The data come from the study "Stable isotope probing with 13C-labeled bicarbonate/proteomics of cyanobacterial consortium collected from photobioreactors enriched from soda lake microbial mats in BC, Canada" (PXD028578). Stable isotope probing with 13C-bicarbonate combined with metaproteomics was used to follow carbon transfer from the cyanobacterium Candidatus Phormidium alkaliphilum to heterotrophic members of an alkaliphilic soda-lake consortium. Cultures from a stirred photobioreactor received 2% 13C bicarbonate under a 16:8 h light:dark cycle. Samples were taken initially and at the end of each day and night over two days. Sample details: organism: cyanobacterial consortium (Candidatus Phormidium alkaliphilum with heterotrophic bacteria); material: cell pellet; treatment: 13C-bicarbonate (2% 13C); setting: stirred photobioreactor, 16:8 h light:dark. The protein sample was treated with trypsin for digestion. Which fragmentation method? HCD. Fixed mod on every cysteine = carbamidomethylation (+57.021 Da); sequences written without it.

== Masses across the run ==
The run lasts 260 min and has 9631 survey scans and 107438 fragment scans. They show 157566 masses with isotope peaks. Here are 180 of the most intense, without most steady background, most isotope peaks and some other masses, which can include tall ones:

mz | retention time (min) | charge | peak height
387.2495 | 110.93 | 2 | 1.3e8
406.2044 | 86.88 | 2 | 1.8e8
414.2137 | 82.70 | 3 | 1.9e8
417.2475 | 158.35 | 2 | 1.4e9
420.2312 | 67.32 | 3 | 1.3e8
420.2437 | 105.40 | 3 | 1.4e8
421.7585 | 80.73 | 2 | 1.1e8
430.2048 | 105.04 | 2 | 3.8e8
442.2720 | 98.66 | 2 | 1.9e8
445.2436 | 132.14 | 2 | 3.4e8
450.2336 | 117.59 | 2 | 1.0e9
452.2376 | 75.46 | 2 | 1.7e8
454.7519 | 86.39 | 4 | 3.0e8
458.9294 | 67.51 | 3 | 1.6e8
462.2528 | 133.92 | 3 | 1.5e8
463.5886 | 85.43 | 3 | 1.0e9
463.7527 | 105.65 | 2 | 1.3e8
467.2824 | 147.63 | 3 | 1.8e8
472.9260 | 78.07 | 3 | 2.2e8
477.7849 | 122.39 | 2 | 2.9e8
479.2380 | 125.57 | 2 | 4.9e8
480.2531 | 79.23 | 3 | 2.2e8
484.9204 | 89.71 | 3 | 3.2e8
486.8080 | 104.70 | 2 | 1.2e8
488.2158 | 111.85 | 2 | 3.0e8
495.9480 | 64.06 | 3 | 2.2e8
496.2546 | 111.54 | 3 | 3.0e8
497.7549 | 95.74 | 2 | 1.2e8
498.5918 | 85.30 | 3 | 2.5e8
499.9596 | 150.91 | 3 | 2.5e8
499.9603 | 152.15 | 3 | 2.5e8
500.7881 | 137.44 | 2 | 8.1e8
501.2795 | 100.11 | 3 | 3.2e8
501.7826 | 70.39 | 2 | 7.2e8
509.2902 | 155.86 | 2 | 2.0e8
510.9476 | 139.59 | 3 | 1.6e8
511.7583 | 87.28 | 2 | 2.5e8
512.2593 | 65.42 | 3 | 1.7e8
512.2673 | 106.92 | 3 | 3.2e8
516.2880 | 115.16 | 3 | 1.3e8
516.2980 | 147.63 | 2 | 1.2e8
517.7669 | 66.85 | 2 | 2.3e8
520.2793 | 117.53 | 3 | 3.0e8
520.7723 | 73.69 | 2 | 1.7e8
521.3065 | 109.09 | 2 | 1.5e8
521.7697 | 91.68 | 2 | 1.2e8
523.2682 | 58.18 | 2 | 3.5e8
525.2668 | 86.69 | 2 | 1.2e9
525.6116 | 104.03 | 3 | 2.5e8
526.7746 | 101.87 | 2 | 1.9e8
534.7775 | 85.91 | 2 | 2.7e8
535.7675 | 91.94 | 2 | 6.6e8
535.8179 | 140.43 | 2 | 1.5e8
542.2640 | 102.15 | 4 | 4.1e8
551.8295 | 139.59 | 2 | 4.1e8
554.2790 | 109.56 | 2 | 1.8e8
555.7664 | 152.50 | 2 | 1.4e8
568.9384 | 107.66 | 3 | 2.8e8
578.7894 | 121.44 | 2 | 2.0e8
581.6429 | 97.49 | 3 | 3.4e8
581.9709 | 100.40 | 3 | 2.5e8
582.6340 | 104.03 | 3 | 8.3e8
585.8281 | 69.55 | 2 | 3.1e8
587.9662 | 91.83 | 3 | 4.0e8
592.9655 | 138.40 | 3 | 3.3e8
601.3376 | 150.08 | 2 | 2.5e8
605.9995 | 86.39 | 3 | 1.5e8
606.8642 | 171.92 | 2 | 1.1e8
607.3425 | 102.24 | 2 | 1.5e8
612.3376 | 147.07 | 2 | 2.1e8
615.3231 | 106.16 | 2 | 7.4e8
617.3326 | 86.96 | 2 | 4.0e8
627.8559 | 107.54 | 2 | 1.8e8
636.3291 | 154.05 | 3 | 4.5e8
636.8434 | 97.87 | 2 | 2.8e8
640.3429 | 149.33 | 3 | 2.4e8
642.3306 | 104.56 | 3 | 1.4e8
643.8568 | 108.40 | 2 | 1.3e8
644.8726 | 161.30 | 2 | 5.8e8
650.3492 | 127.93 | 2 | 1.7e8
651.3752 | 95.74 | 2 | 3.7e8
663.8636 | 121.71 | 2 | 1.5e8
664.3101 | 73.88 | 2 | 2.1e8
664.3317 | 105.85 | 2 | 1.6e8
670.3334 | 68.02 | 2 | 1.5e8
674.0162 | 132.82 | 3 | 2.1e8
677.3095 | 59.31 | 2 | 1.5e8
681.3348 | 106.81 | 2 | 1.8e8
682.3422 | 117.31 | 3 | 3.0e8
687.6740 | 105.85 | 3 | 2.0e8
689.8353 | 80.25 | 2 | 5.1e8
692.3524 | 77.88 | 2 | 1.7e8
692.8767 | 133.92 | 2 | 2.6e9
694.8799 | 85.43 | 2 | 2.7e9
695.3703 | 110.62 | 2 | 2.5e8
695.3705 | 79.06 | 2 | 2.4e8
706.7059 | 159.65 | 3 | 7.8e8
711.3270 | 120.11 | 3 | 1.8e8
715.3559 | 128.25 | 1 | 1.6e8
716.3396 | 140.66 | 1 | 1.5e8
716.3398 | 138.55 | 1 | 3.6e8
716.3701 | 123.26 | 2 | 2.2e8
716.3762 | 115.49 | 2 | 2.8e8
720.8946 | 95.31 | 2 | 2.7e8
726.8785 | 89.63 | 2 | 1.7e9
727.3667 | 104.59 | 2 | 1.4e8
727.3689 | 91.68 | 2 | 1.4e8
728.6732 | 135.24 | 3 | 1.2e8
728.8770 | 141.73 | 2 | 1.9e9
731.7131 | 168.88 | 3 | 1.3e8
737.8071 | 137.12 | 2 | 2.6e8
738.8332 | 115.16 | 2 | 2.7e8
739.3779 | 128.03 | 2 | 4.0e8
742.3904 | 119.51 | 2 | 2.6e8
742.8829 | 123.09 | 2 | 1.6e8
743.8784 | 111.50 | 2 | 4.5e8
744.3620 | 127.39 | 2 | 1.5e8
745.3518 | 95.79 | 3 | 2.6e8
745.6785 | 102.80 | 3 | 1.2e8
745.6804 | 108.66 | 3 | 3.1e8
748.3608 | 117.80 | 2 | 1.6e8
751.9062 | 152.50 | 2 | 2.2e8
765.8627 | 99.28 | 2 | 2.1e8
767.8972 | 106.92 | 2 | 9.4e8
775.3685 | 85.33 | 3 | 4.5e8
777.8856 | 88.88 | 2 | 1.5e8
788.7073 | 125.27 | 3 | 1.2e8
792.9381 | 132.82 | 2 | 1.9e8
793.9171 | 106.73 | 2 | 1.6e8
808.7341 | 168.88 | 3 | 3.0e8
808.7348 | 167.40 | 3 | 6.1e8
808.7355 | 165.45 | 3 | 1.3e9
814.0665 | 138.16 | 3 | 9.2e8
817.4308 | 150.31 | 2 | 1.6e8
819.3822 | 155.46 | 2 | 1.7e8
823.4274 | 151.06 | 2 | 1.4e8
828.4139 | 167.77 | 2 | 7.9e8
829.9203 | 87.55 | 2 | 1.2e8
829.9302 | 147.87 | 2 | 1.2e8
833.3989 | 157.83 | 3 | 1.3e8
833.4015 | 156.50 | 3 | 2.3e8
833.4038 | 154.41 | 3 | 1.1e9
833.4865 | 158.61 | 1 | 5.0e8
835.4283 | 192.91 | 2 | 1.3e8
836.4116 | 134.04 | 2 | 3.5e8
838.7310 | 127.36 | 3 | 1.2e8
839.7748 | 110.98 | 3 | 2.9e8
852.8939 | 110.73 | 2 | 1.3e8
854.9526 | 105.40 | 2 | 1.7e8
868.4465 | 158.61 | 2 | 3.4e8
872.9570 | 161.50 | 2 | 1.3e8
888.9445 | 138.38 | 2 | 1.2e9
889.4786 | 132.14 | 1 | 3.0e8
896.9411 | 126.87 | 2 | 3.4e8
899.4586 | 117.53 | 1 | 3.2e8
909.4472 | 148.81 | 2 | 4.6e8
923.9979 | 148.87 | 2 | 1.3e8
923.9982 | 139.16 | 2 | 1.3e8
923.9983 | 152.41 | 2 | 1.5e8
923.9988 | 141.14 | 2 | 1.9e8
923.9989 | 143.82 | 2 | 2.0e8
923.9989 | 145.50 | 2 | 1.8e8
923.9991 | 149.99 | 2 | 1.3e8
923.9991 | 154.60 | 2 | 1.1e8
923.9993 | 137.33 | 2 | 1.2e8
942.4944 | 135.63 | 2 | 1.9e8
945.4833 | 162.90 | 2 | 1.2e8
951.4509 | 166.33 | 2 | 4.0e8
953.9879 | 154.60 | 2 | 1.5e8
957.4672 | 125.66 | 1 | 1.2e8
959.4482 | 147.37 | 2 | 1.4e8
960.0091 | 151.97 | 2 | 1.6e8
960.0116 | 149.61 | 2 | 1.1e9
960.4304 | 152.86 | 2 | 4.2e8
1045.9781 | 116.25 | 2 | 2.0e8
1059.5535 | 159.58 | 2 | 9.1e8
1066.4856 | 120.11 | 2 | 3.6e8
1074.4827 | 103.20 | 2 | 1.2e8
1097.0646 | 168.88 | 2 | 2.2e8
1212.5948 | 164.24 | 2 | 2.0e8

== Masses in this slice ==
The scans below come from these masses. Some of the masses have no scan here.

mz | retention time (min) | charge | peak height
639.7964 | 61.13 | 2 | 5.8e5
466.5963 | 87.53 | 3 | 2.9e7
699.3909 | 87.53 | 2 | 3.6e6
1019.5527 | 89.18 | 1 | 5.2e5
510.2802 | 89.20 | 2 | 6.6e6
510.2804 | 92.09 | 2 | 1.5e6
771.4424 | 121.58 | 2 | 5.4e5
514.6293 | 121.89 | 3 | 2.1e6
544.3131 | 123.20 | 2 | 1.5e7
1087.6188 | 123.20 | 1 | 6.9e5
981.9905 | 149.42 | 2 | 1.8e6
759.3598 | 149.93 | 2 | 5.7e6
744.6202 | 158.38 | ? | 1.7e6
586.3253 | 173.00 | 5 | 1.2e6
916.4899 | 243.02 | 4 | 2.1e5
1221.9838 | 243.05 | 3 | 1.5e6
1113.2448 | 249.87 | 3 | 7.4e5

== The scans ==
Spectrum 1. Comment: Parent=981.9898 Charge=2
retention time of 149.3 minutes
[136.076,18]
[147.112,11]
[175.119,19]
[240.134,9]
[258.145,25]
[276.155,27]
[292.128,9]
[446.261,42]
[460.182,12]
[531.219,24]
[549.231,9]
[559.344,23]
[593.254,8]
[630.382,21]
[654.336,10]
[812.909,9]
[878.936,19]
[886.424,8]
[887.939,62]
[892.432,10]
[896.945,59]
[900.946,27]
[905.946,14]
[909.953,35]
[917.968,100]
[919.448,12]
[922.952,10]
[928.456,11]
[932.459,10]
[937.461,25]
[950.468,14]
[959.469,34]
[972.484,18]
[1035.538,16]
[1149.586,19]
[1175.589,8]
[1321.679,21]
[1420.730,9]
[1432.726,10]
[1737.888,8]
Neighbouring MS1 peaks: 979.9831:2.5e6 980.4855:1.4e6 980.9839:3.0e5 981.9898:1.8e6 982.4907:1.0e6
Interpretation: unknown

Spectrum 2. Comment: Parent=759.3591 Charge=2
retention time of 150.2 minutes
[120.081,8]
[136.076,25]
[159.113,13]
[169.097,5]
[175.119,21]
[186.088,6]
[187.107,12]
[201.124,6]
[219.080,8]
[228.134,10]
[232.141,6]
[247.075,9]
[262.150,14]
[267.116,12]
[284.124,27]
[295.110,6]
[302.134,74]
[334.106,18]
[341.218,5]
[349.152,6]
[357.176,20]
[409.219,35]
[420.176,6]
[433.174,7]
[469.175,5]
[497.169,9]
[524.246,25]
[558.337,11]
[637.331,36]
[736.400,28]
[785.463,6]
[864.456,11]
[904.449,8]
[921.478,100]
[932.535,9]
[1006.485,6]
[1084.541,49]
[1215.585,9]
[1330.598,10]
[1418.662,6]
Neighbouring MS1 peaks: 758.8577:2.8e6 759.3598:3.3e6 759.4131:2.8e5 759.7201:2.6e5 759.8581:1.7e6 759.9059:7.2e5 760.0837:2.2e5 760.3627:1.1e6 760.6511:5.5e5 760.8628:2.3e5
Interpretation: VSDMYGQPLDFSR isolated at M+3
Match confidence: 0.99
Also possible: none in contention
Fragment matches: 302.13 b3, 637.33 y5, 409.22 y3, 284.12 b3-H2O, 136.08 imm Y, 524.25 y4, 175.12 y1, 334.11 internal SDM, 262.15 y2, 159.11 a2, 267.12 internal MY-CO, 187.11 b2, 247.08 internal DM, 497.17 internal SDMY, 120.08 imm F, 219.08 internal DM-CO, 433.17 b4, 295.11 internal MY, 186.09 internal GQ, 349.15 internal YGQ, 169.10 b2-H2O

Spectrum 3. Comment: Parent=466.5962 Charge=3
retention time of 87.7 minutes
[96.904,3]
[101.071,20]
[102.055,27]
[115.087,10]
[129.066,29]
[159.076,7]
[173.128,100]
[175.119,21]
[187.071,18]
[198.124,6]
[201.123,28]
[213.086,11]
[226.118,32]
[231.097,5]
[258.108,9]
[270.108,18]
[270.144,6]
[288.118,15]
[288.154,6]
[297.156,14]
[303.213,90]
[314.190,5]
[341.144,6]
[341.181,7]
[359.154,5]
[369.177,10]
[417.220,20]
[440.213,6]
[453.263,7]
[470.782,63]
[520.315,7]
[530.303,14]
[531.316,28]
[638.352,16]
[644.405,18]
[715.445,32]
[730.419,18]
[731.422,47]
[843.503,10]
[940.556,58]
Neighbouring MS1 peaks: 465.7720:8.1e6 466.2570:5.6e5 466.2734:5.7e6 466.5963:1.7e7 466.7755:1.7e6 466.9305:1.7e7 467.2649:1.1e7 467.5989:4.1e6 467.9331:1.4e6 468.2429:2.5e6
Interpretation: AGETVPQAILDKR
Match confidence: 0.99
Also possible: none in contention
Fragment matches: 303.21 y2, 470.78 y8++, 940.56 y8, 226.12 internal PQ, 715.45 y6, 129.07 b2, 102.06 imm E, 175.12 y1, 101.07 a2, 270.11 internal GET-H2O, 187.07 internal GE, 644.41 y5, 638.35 internal PQAILD, 288.12 internal GET, 297.16 internal PQA, 213.09 internal ET-H2O, 843.50 y7, 258.11 b3, 520.32 y9++, 159.08 internal GE-CO, 341.14 b4-H2O, 440.21 b5-H2O, 198.12 internal PQ-CO, 231.10 internal ET, 359.15 b4
Likely co-fragmented peptide: SISLIGGQR (2+), giving 201.12 b2, 288.15 b3, 417.22 y4, 530.30 y5, 730.42 y7

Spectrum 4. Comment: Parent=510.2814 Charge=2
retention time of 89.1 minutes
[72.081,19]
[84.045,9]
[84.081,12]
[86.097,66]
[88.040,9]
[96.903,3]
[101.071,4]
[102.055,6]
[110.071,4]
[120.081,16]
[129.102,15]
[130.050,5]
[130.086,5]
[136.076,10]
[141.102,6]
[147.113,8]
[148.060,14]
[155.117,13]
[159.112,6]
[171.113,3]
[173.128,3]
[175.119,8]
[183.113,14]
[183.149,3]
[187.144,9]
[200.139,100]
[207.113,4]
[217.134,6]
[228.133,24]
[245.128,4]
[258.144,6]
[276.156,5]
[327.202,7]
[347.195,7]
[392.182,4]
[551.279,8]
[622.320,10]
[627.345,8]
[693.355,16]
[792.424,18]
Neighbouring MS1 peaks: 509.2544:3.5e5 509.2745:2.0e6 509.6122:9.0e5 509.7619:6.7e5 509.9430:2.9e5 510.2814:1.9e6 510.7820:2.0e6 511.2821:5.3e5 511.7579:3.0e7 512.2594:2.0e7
Interpretation: NIVAAGFAEK
Match confidence: 0.99
Also possible: none in contention
Fragment matches: 200.14 a2, 86.10 imm L/I, 228.13 b2, 72.08 imm V, 792.42 y8, 120.08 imm F, 693.36 y7, 129.10 y1-H2O, 84.08 imm K-NH3, 622.32 y6, 84.05 imm E-H2O, 551.28 y5, 147.11 y1, 327.20 b3, 347.20 y3, 102.06 imm E, 258.14 y2-H2O, 276.16 y2, 130.09 y1-NH3, 171.11 internal VA

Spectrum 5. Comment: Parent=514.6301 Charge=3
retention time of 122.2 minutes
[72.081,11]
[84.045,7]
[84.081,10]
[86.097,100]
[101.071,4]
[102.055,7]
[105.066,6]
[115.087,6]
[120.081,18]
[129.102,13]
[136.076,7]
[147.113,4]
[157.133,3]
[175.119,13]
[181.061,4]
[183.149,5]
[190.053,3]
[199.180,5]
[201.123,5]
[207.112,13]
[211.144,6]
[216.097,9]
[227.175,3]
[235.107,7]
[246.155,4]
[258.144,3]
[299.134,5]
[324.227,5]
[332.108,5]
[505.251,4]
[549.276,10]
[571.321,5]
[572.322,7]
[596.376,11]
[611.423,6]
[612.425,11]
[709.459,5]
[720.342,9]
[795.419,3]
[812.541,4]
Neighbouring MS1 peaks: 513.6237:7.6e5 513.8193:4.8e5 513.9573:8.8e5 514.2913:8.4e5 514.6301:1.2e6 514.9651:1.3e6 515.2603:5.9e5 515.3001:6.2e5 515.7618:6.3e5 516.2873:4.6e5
Interpretation: SGKPLLIISEDIEK
Match confidence: 0.90
Also possible: none in contention
Fragment matches: 86.10 imm L/I, 129.10 y1-H2O, 596.38 b6, 84.08 imm K-NH3, 720.34 y6, 102.06 imm E, 84.05 imm E-H2O, 709.46 b7, 324.23 internal PLL, 332.11 internal SED, 147.11 y1, 258.14 y2-H2O

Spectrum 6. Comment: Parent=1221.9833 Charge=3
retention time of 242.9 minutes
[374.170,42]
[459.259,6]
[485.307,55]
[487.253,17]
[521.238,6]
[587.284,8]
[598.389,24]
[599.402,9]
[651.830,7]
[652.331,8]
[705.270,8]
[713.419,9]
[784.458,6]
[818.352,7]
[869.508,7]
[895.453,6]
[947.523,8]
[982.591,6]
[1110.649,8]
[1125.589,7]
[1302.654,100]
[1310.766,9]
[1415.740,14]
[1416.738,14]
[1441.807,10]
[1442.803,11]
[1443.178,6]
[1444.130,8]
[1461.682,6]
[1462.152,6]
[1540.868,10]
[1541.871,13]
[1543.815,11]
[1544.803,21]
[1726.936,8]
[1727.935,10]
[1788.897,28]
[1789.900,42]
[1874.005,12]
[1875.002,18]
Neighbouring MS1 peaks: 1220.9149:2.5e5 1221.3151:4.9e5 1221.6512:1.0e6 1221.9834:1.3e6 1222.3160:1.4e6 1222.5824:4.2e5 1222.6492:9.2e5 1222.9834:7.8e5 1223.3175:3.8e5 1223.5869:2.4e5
Interpretation: KILNTLGELQSLMVGEFPFEIPEEYADLPQLK isolated at M+2
Match confidence: 0.99
Also possible: none in contention
Fragment matches: 1302.65 y11, 485.31 y4, 374.17 internal EFP, 1789.90 y15 isotope, 1788.90 y15, 598.39 y5, 1875.00 b17 isotope, 487.25 internal PFEI, 1416.74 y12 isotope, 1415.74 y12, 1541.87 b14 isotope, 1874.01 b17, 1442.80 b13 isotope, 1540.87 b14, 1441.81 b13, 1727.94 b16 isotope, 1310.77 b12, 713.42 y6, 947.52 y8, 652.33 y11++ isotope, 1726.94 b16, 705.27 internal PEEYAD, 1110.65 b10, 869.51 b8, 651.83 y11++, 982.59 b9, 784.46 y7, 521.24 internal EFPF

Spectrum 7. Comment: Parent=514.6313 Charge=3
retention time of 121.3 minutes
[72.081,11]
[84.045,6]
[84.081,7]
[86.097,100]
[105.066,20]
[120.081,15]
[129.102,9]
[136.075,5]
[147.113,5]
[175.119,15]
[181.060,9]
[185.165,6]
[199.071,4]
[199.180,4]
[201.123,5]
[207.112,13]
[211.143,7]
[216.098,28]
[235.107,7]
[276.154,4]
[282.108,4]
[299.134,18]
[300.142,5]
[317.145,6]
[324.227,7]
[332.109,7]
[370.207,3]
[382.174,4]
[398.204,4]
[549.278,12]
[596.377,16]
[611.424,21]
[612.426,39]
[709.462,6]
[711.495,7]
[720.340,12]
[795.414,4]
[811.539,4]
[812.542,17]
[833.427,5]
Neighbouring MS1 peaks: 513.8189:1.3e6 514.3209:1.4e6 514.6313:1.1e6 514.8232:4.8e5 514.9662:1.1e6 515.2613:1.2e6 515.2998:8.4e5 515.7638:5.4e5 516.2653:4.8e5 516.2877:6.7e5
Same precursor as scan 5. Shared peaks include that scan's b6, b7, y1 and y6.
Interpretation: SGKPLLIISEDIEK
Match confidence: 0.90
Also possible: none in contention
Fragment matches: 86.10 imm L/I, 596.38 b6, 720.34 y6, 129.10 y1-H2O, 332.11 internal SED, 84.08 imm K-NH3, 324.23 internal PLL, 84.05 imm E-H2O, 709.46 b7, 147.11 y1, 833.43 y7, 276.15 y2, 370.21 b4

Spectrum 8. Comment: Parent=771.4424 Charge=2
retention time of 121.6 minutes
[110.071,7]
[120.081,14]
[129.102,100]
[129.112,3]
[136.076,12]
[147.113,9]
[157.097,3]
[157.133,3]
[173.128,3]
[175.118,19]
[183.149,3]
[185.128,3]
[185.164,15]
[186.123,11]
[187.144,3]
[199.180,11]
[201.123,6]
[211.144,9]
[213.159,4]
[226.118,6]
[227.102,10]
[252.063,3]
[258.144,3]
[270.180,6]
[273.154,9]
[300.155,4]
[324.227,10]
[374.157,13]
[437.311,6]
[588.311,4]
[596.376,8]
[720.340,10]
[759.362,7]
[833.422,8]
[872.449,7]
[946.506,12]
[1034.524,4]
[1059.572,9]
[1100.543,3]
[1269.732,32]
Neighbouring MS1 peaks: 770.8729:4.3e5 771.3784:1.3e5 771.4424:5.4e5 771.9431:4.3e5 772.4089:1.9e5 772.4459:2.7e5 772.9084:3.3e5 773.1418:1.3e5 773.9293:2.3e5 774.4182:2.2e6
The same neutral mass as scan 5, in a different charge state. Recurring here: scan 5's b6, y1 and y6.
Interpretation: SGKPLLIISEDIEK
Match confidence: 0.90
Also possible: none in contention
Fragment matches: 129.10 y1-H2O, 1269.73 y11, 946.51 y8, 324.23 internal PLL, 720.34 y6, 147.11 y1, 273.15 b3, 833.42 y7, 596.38 b6, 437.31 internal PLLI, 258.14 y2-H2O

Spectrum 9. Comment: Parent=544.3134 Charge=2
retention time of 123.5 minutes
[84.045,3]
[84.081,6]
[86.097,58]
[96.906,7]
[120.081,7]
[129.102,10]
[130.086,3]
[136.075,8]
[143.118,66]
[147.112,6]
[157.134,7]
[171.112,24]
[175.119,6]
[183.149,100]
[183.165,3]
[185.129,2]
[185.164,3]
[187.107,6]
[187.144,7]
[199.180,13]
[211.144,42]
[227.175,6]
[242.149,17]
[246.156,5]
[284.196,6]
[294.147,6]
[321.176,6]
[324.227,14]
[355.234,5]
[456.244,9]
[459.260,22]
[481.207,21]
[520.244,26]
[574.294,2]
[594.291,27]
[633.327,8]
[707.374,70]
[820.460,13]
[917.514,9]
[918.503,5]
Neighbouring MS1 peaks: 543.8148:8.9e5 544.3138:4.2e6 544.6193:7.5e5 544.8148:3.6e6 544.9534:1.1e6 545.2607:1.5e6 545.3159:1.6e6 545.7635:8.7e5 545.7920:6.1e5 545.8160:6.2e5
Interpretation: GIPIIICSSK
Match confidence: 0.99
Also possible: none in contention
Fragment matches: 183.15 internal IP-CO, 707.37 y6, 143.12 a2, 86.10 imm L/I, 211.14 internal IP, 594.29 y5, 171.11 b2, 459.26 y8++, 481.21 y4, 324.23 internal IPI, 199.18 internal II-CO, 820.46 y7, 129.10 y1-H2O, 917.51 y8, 147.11 y1, 321.18 y3, 84.08 imm K-NH3, 227.18 internal II, 130.09 y1-NH3

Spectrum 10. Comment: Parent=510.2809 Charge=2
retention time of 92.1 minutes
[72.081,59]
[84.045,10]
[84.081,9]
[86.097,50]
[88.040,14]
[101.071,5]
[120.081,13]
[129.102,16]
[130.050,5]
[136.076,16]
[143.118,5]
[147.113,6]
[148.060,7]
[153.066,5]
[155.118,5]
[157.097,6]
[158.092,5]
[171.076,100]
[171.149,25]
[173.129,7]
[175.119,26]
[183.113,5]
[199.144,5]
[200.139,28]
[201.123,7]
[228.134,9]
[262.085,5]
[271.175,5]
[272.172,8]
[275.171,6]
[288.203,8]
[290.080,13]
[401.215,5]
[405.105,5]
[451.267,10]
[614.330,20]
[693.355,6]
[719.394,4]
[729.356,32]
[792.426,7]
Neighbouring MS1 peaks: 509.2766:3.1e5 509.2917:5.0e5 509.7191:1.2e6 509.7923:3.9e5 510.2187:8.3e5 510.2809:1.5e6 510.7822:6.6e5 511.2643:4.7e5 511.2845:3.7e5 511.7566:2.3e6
The same precursor as scan 4, but 3 min later. Shared peaks include scan 4's b2, y1, y7 and y8.
Interpretation: NIVAAGFAEK
Match confidence: 0.90
Also possible: none in contention
Fragment matches: 72.08 imm V, 86.10 imm L/I, 200.14 a2, 129.10 y1-H2O, 120.08 imm F, 84.05 imm E-H2O, 451.27 b5-H2O, 84.08 imm K-NH3, 228.13 b2, 792.43 y8, 147.11 y1, 693.36 y7

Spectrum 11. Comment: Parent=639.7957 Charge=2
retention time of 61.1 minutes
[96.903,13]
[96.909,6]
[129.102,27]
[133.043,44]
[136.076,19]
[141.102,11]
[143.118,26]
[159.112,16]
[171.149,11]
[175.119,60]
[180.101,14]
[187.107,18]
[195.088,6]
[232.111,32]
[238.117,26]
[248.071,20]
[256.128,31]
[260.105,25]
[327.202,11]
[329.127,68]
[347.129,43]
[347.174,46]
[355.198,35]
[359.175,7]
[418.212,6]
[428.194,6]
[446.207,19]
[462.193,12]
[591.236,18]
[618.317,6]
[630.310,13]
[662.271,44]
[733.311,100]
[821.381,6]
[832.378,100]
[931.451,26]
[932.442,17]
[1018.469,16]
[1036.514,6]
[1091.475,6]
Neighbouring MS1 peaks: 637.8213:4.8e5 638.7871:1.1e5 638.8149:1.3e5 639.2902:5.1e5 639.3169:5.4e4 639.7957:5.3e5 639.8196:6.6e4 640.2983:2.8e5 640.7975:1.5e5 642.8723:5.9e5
Interpretation: VSCVVAAEDGDR isolated at M+1
Match confidence: 0.99
Also possible: none in contention
Fragment matches: 733.31 y7, 832.38 y8, 329.13 b3-H2O, 175.12 y1, 133.04 imm C(cam), 662.27 y6, 232.11 internal CV-CO, 931.45 y9, 260.11 internal CV, 248.07 internal SC, 446.21 b4, 187.11 b2, 591.24 y5, 159.11 a2, 462.19 y4, 359.18 internal CVV, 418.21 a4, 428.19 b4-H2O, 1091.48 y10

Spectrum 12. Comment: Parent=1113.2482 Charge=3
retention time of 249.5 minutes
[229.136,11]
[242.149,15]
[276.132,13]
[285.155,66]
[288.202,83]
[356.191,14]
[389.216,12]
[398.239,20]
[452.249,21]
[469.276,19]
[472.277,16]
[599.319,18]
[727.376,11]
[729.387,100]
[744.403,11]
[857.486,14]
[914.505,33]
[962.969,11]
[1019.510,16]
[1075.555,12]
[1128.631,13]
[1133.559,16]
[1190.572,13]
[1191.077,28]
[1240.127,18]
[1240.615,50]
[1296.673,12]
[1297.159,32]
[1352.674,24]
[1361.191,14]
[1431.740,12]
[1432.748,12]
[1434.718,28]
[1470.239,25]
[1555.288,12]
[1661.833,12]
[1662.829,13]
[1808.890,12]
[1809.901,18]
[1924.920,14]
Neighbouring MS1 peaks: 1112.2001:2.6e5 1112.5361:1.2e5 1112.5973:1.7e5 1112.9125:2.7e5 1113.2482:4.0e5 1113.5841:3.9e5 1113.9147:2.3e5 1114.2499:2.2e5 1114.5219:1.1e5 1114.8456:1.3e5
Interpretation: NIGLAFQIVDDILDFTQ(deam)SSETLGKPAASDLR isolated at M+2
Match confidence: 0.90
Also possible: none in contention
Fragment matches: 729.39 y7, 288.20 y2, 285.16 b3, 914.51 y9, 1191.08 y22++ isotope, 1352.67 b25++, 452.25 b5-NH3, 398.24 b4, 469.28 b5, 1240.13 y23++, 1809.90 y17 isotope, 599.32 b6-NH3, 242.15 internal QI, 857.49 b8, 356.19 y7-H2O++, 276.13 internal FQ, 1190.57 y22++, 1662.83 y16 isotope, 1128.63 y11, 1075.56 y20++, 1432.75 y14 isotope, 1808.89 y17, 1431.74 y14, 389.22 internal FQI, 1661.83 y16, 727.38 b7-NH3, 744.40 b7

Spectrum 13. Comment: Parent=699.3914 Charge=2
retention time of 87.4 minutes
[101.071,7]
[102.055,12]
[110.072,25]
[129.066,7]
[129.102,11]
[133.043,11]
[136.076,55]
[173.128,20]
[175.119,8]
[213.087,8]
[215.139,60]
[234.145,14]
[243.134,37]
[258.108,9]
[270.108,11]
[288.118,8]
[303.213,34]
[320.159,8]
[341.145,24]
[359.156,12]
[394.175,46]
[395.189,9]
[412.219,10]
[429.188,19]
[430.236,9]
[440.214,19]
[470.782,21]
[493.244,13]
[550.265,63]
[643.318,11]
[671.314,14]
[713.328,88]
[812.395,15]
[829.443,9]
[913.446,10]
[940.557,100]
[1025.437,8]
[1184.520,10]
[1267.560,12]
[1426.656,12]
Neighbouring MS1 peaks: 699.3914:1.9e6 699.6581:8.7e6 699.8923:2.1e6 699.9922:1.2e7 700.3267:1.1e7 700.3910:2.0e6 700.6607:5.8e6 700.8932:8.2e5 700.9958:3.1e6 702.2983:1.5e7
The same neutral mass as scan 3, at another charge and at about the same time. Shared peaks include that scan's b2, b3, b4, y1, y2, y8 and y8++.
Interpretation: AGETVPQAILDKR
Match confidence: 0.99
Also possible: none in contention
Fragment matches: 940.56 y8, 303.21 y2, 341.15 b4-H2O, 470.78 y8++, 440.21 b5-H2O, 102.06 imm E, 359.16 b4, 270.11 internal GET-H2O, 258.11 b3, 175.12 y1, 288.12 internal GET, 101.07 a2, 129.07 b2

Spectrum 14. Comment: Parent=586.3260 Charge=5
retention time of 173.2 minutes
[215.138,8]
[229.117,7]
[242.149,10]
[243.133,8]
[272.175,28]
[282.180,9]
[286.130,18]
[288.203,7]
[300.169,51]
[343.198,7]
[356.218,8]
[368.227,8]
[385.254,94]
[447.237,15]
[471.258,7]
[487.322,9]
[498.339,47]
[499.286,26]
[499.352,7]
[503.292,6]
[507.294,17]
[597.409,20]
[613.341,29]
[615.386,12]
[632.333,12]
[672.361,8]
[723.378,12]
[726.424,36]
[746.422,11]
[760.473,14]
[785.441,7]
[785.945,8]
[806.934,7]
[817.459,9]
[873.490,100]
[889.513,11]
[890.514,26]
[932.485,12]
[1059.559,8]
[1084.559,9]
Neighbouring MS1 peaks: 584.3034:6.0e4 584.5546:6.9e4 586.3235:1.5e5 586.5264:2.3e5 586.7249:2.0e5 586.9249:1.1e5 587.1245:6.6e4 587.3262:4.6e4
Interpretation: VN(deam)GGQVLSTHIIARPHENLEYVLPIR isolated at M+1
Match confidence: 0.35
Also possible: VNGGEVLSTHIIARPHENLEYVLPIR isolated at M+1 0.10
Fragment matches for the leading candidate: 385.25 y3, 498.34 y4, 890.51 y7 isotope, 597.41 y5, 760.47 y6, 889.51 y7, 368.23 y3-NH3, 288.20 y2

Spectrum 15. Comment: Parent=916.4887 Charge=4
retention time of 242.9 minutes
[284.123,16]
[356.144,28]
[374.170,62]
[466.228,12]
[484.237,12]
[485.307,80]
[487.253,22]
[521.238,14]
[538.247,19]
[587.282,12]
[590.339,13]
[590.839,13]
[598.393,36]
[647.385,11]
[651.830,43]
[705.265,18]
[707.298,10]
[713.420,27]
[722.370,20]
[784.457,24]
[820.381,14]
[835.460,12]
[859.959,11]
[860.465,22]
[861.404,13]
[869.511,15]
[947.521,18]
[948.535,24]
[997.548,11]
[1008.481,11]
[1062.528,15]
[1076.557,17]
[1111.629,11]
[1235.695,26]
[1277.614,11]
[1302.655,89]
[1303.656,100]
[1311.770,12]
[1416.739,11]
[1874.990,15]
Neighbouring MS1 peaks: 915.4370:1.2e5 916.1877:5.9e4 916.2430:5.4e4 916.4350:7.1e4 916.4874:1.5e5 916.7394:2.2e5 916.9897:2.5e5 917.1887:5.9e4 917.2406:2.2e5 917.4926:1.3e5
Interpretation: KILNTLGELQ(deam)SLMVGEFPFEIPEEYADLPQLK
Match confidence: 0.55
Also possible: KILNTLGELQSLMVGEFPFEIPEEYADLPQLK isolated at M+1 0.30; KILN(deam)TLGELQSLMVGEFPFEIPEEYADLPQLK 0.05
Fragment matches for the leading candidate: 1303.66 y11 isotope, 1302.66 y11, 485.31 y4, 374.17 internal EFP, 651.83 y11++, 598.39 y5, 356.14 internal PEE, 713.42 y6, 784.46 y7, 487.25 internal PFEI, 947.52 y8, 1076.56 y9, 1874.99 b17, 869.51 b8, 521.24 internal EFPF, 590.84 b11-H2O++, 1311.77 b12, 1111.63 b10

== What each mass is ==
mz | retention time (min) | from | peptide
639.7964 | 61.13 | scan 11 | VSCVVAAEDGDR isolated at M+1
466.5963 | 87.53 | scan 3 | AGETVPQAILDKR
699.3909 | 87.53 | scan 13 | AGETVPQAILDKR
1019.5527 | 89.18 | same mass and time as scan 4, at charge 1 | NIVAAGFAEK
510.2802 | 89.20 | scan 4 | NIVAAGFAEK
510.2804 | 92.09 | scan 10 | NIVAAGFAEK
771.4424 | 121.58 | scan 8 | SGKPLLIISEDIEK
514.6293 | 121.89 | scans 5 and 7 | SGKPLLIISEDIEK
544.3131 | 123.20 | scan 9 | GIPIIICSSK
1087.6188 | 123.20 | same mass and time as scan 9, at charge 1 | GIPIIICSSK
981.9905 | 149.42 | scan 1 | not assigned
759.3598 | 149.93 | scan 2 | VSDMYGQPLDFSR isolated at M+3
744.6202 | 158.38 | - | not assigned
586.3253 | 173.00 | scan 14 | VN(deam)GGQVLSTHIIARPHENLEYVLPIR isolated at M+1 (only a guess)
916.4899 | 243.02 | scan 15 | KILNTLGELQ(deam)SLMVGEFPFEIPEEYADLPQLK (uncertain)
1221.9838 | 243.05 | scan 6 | KILNTLGELQSLMVGEFPFEIPEEYADLPQLK isolated at M+2
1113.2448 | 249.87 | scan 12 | NIGLAFQIVDDILDFTQ(deam)SSETLGKPAASDLR isolated at M+2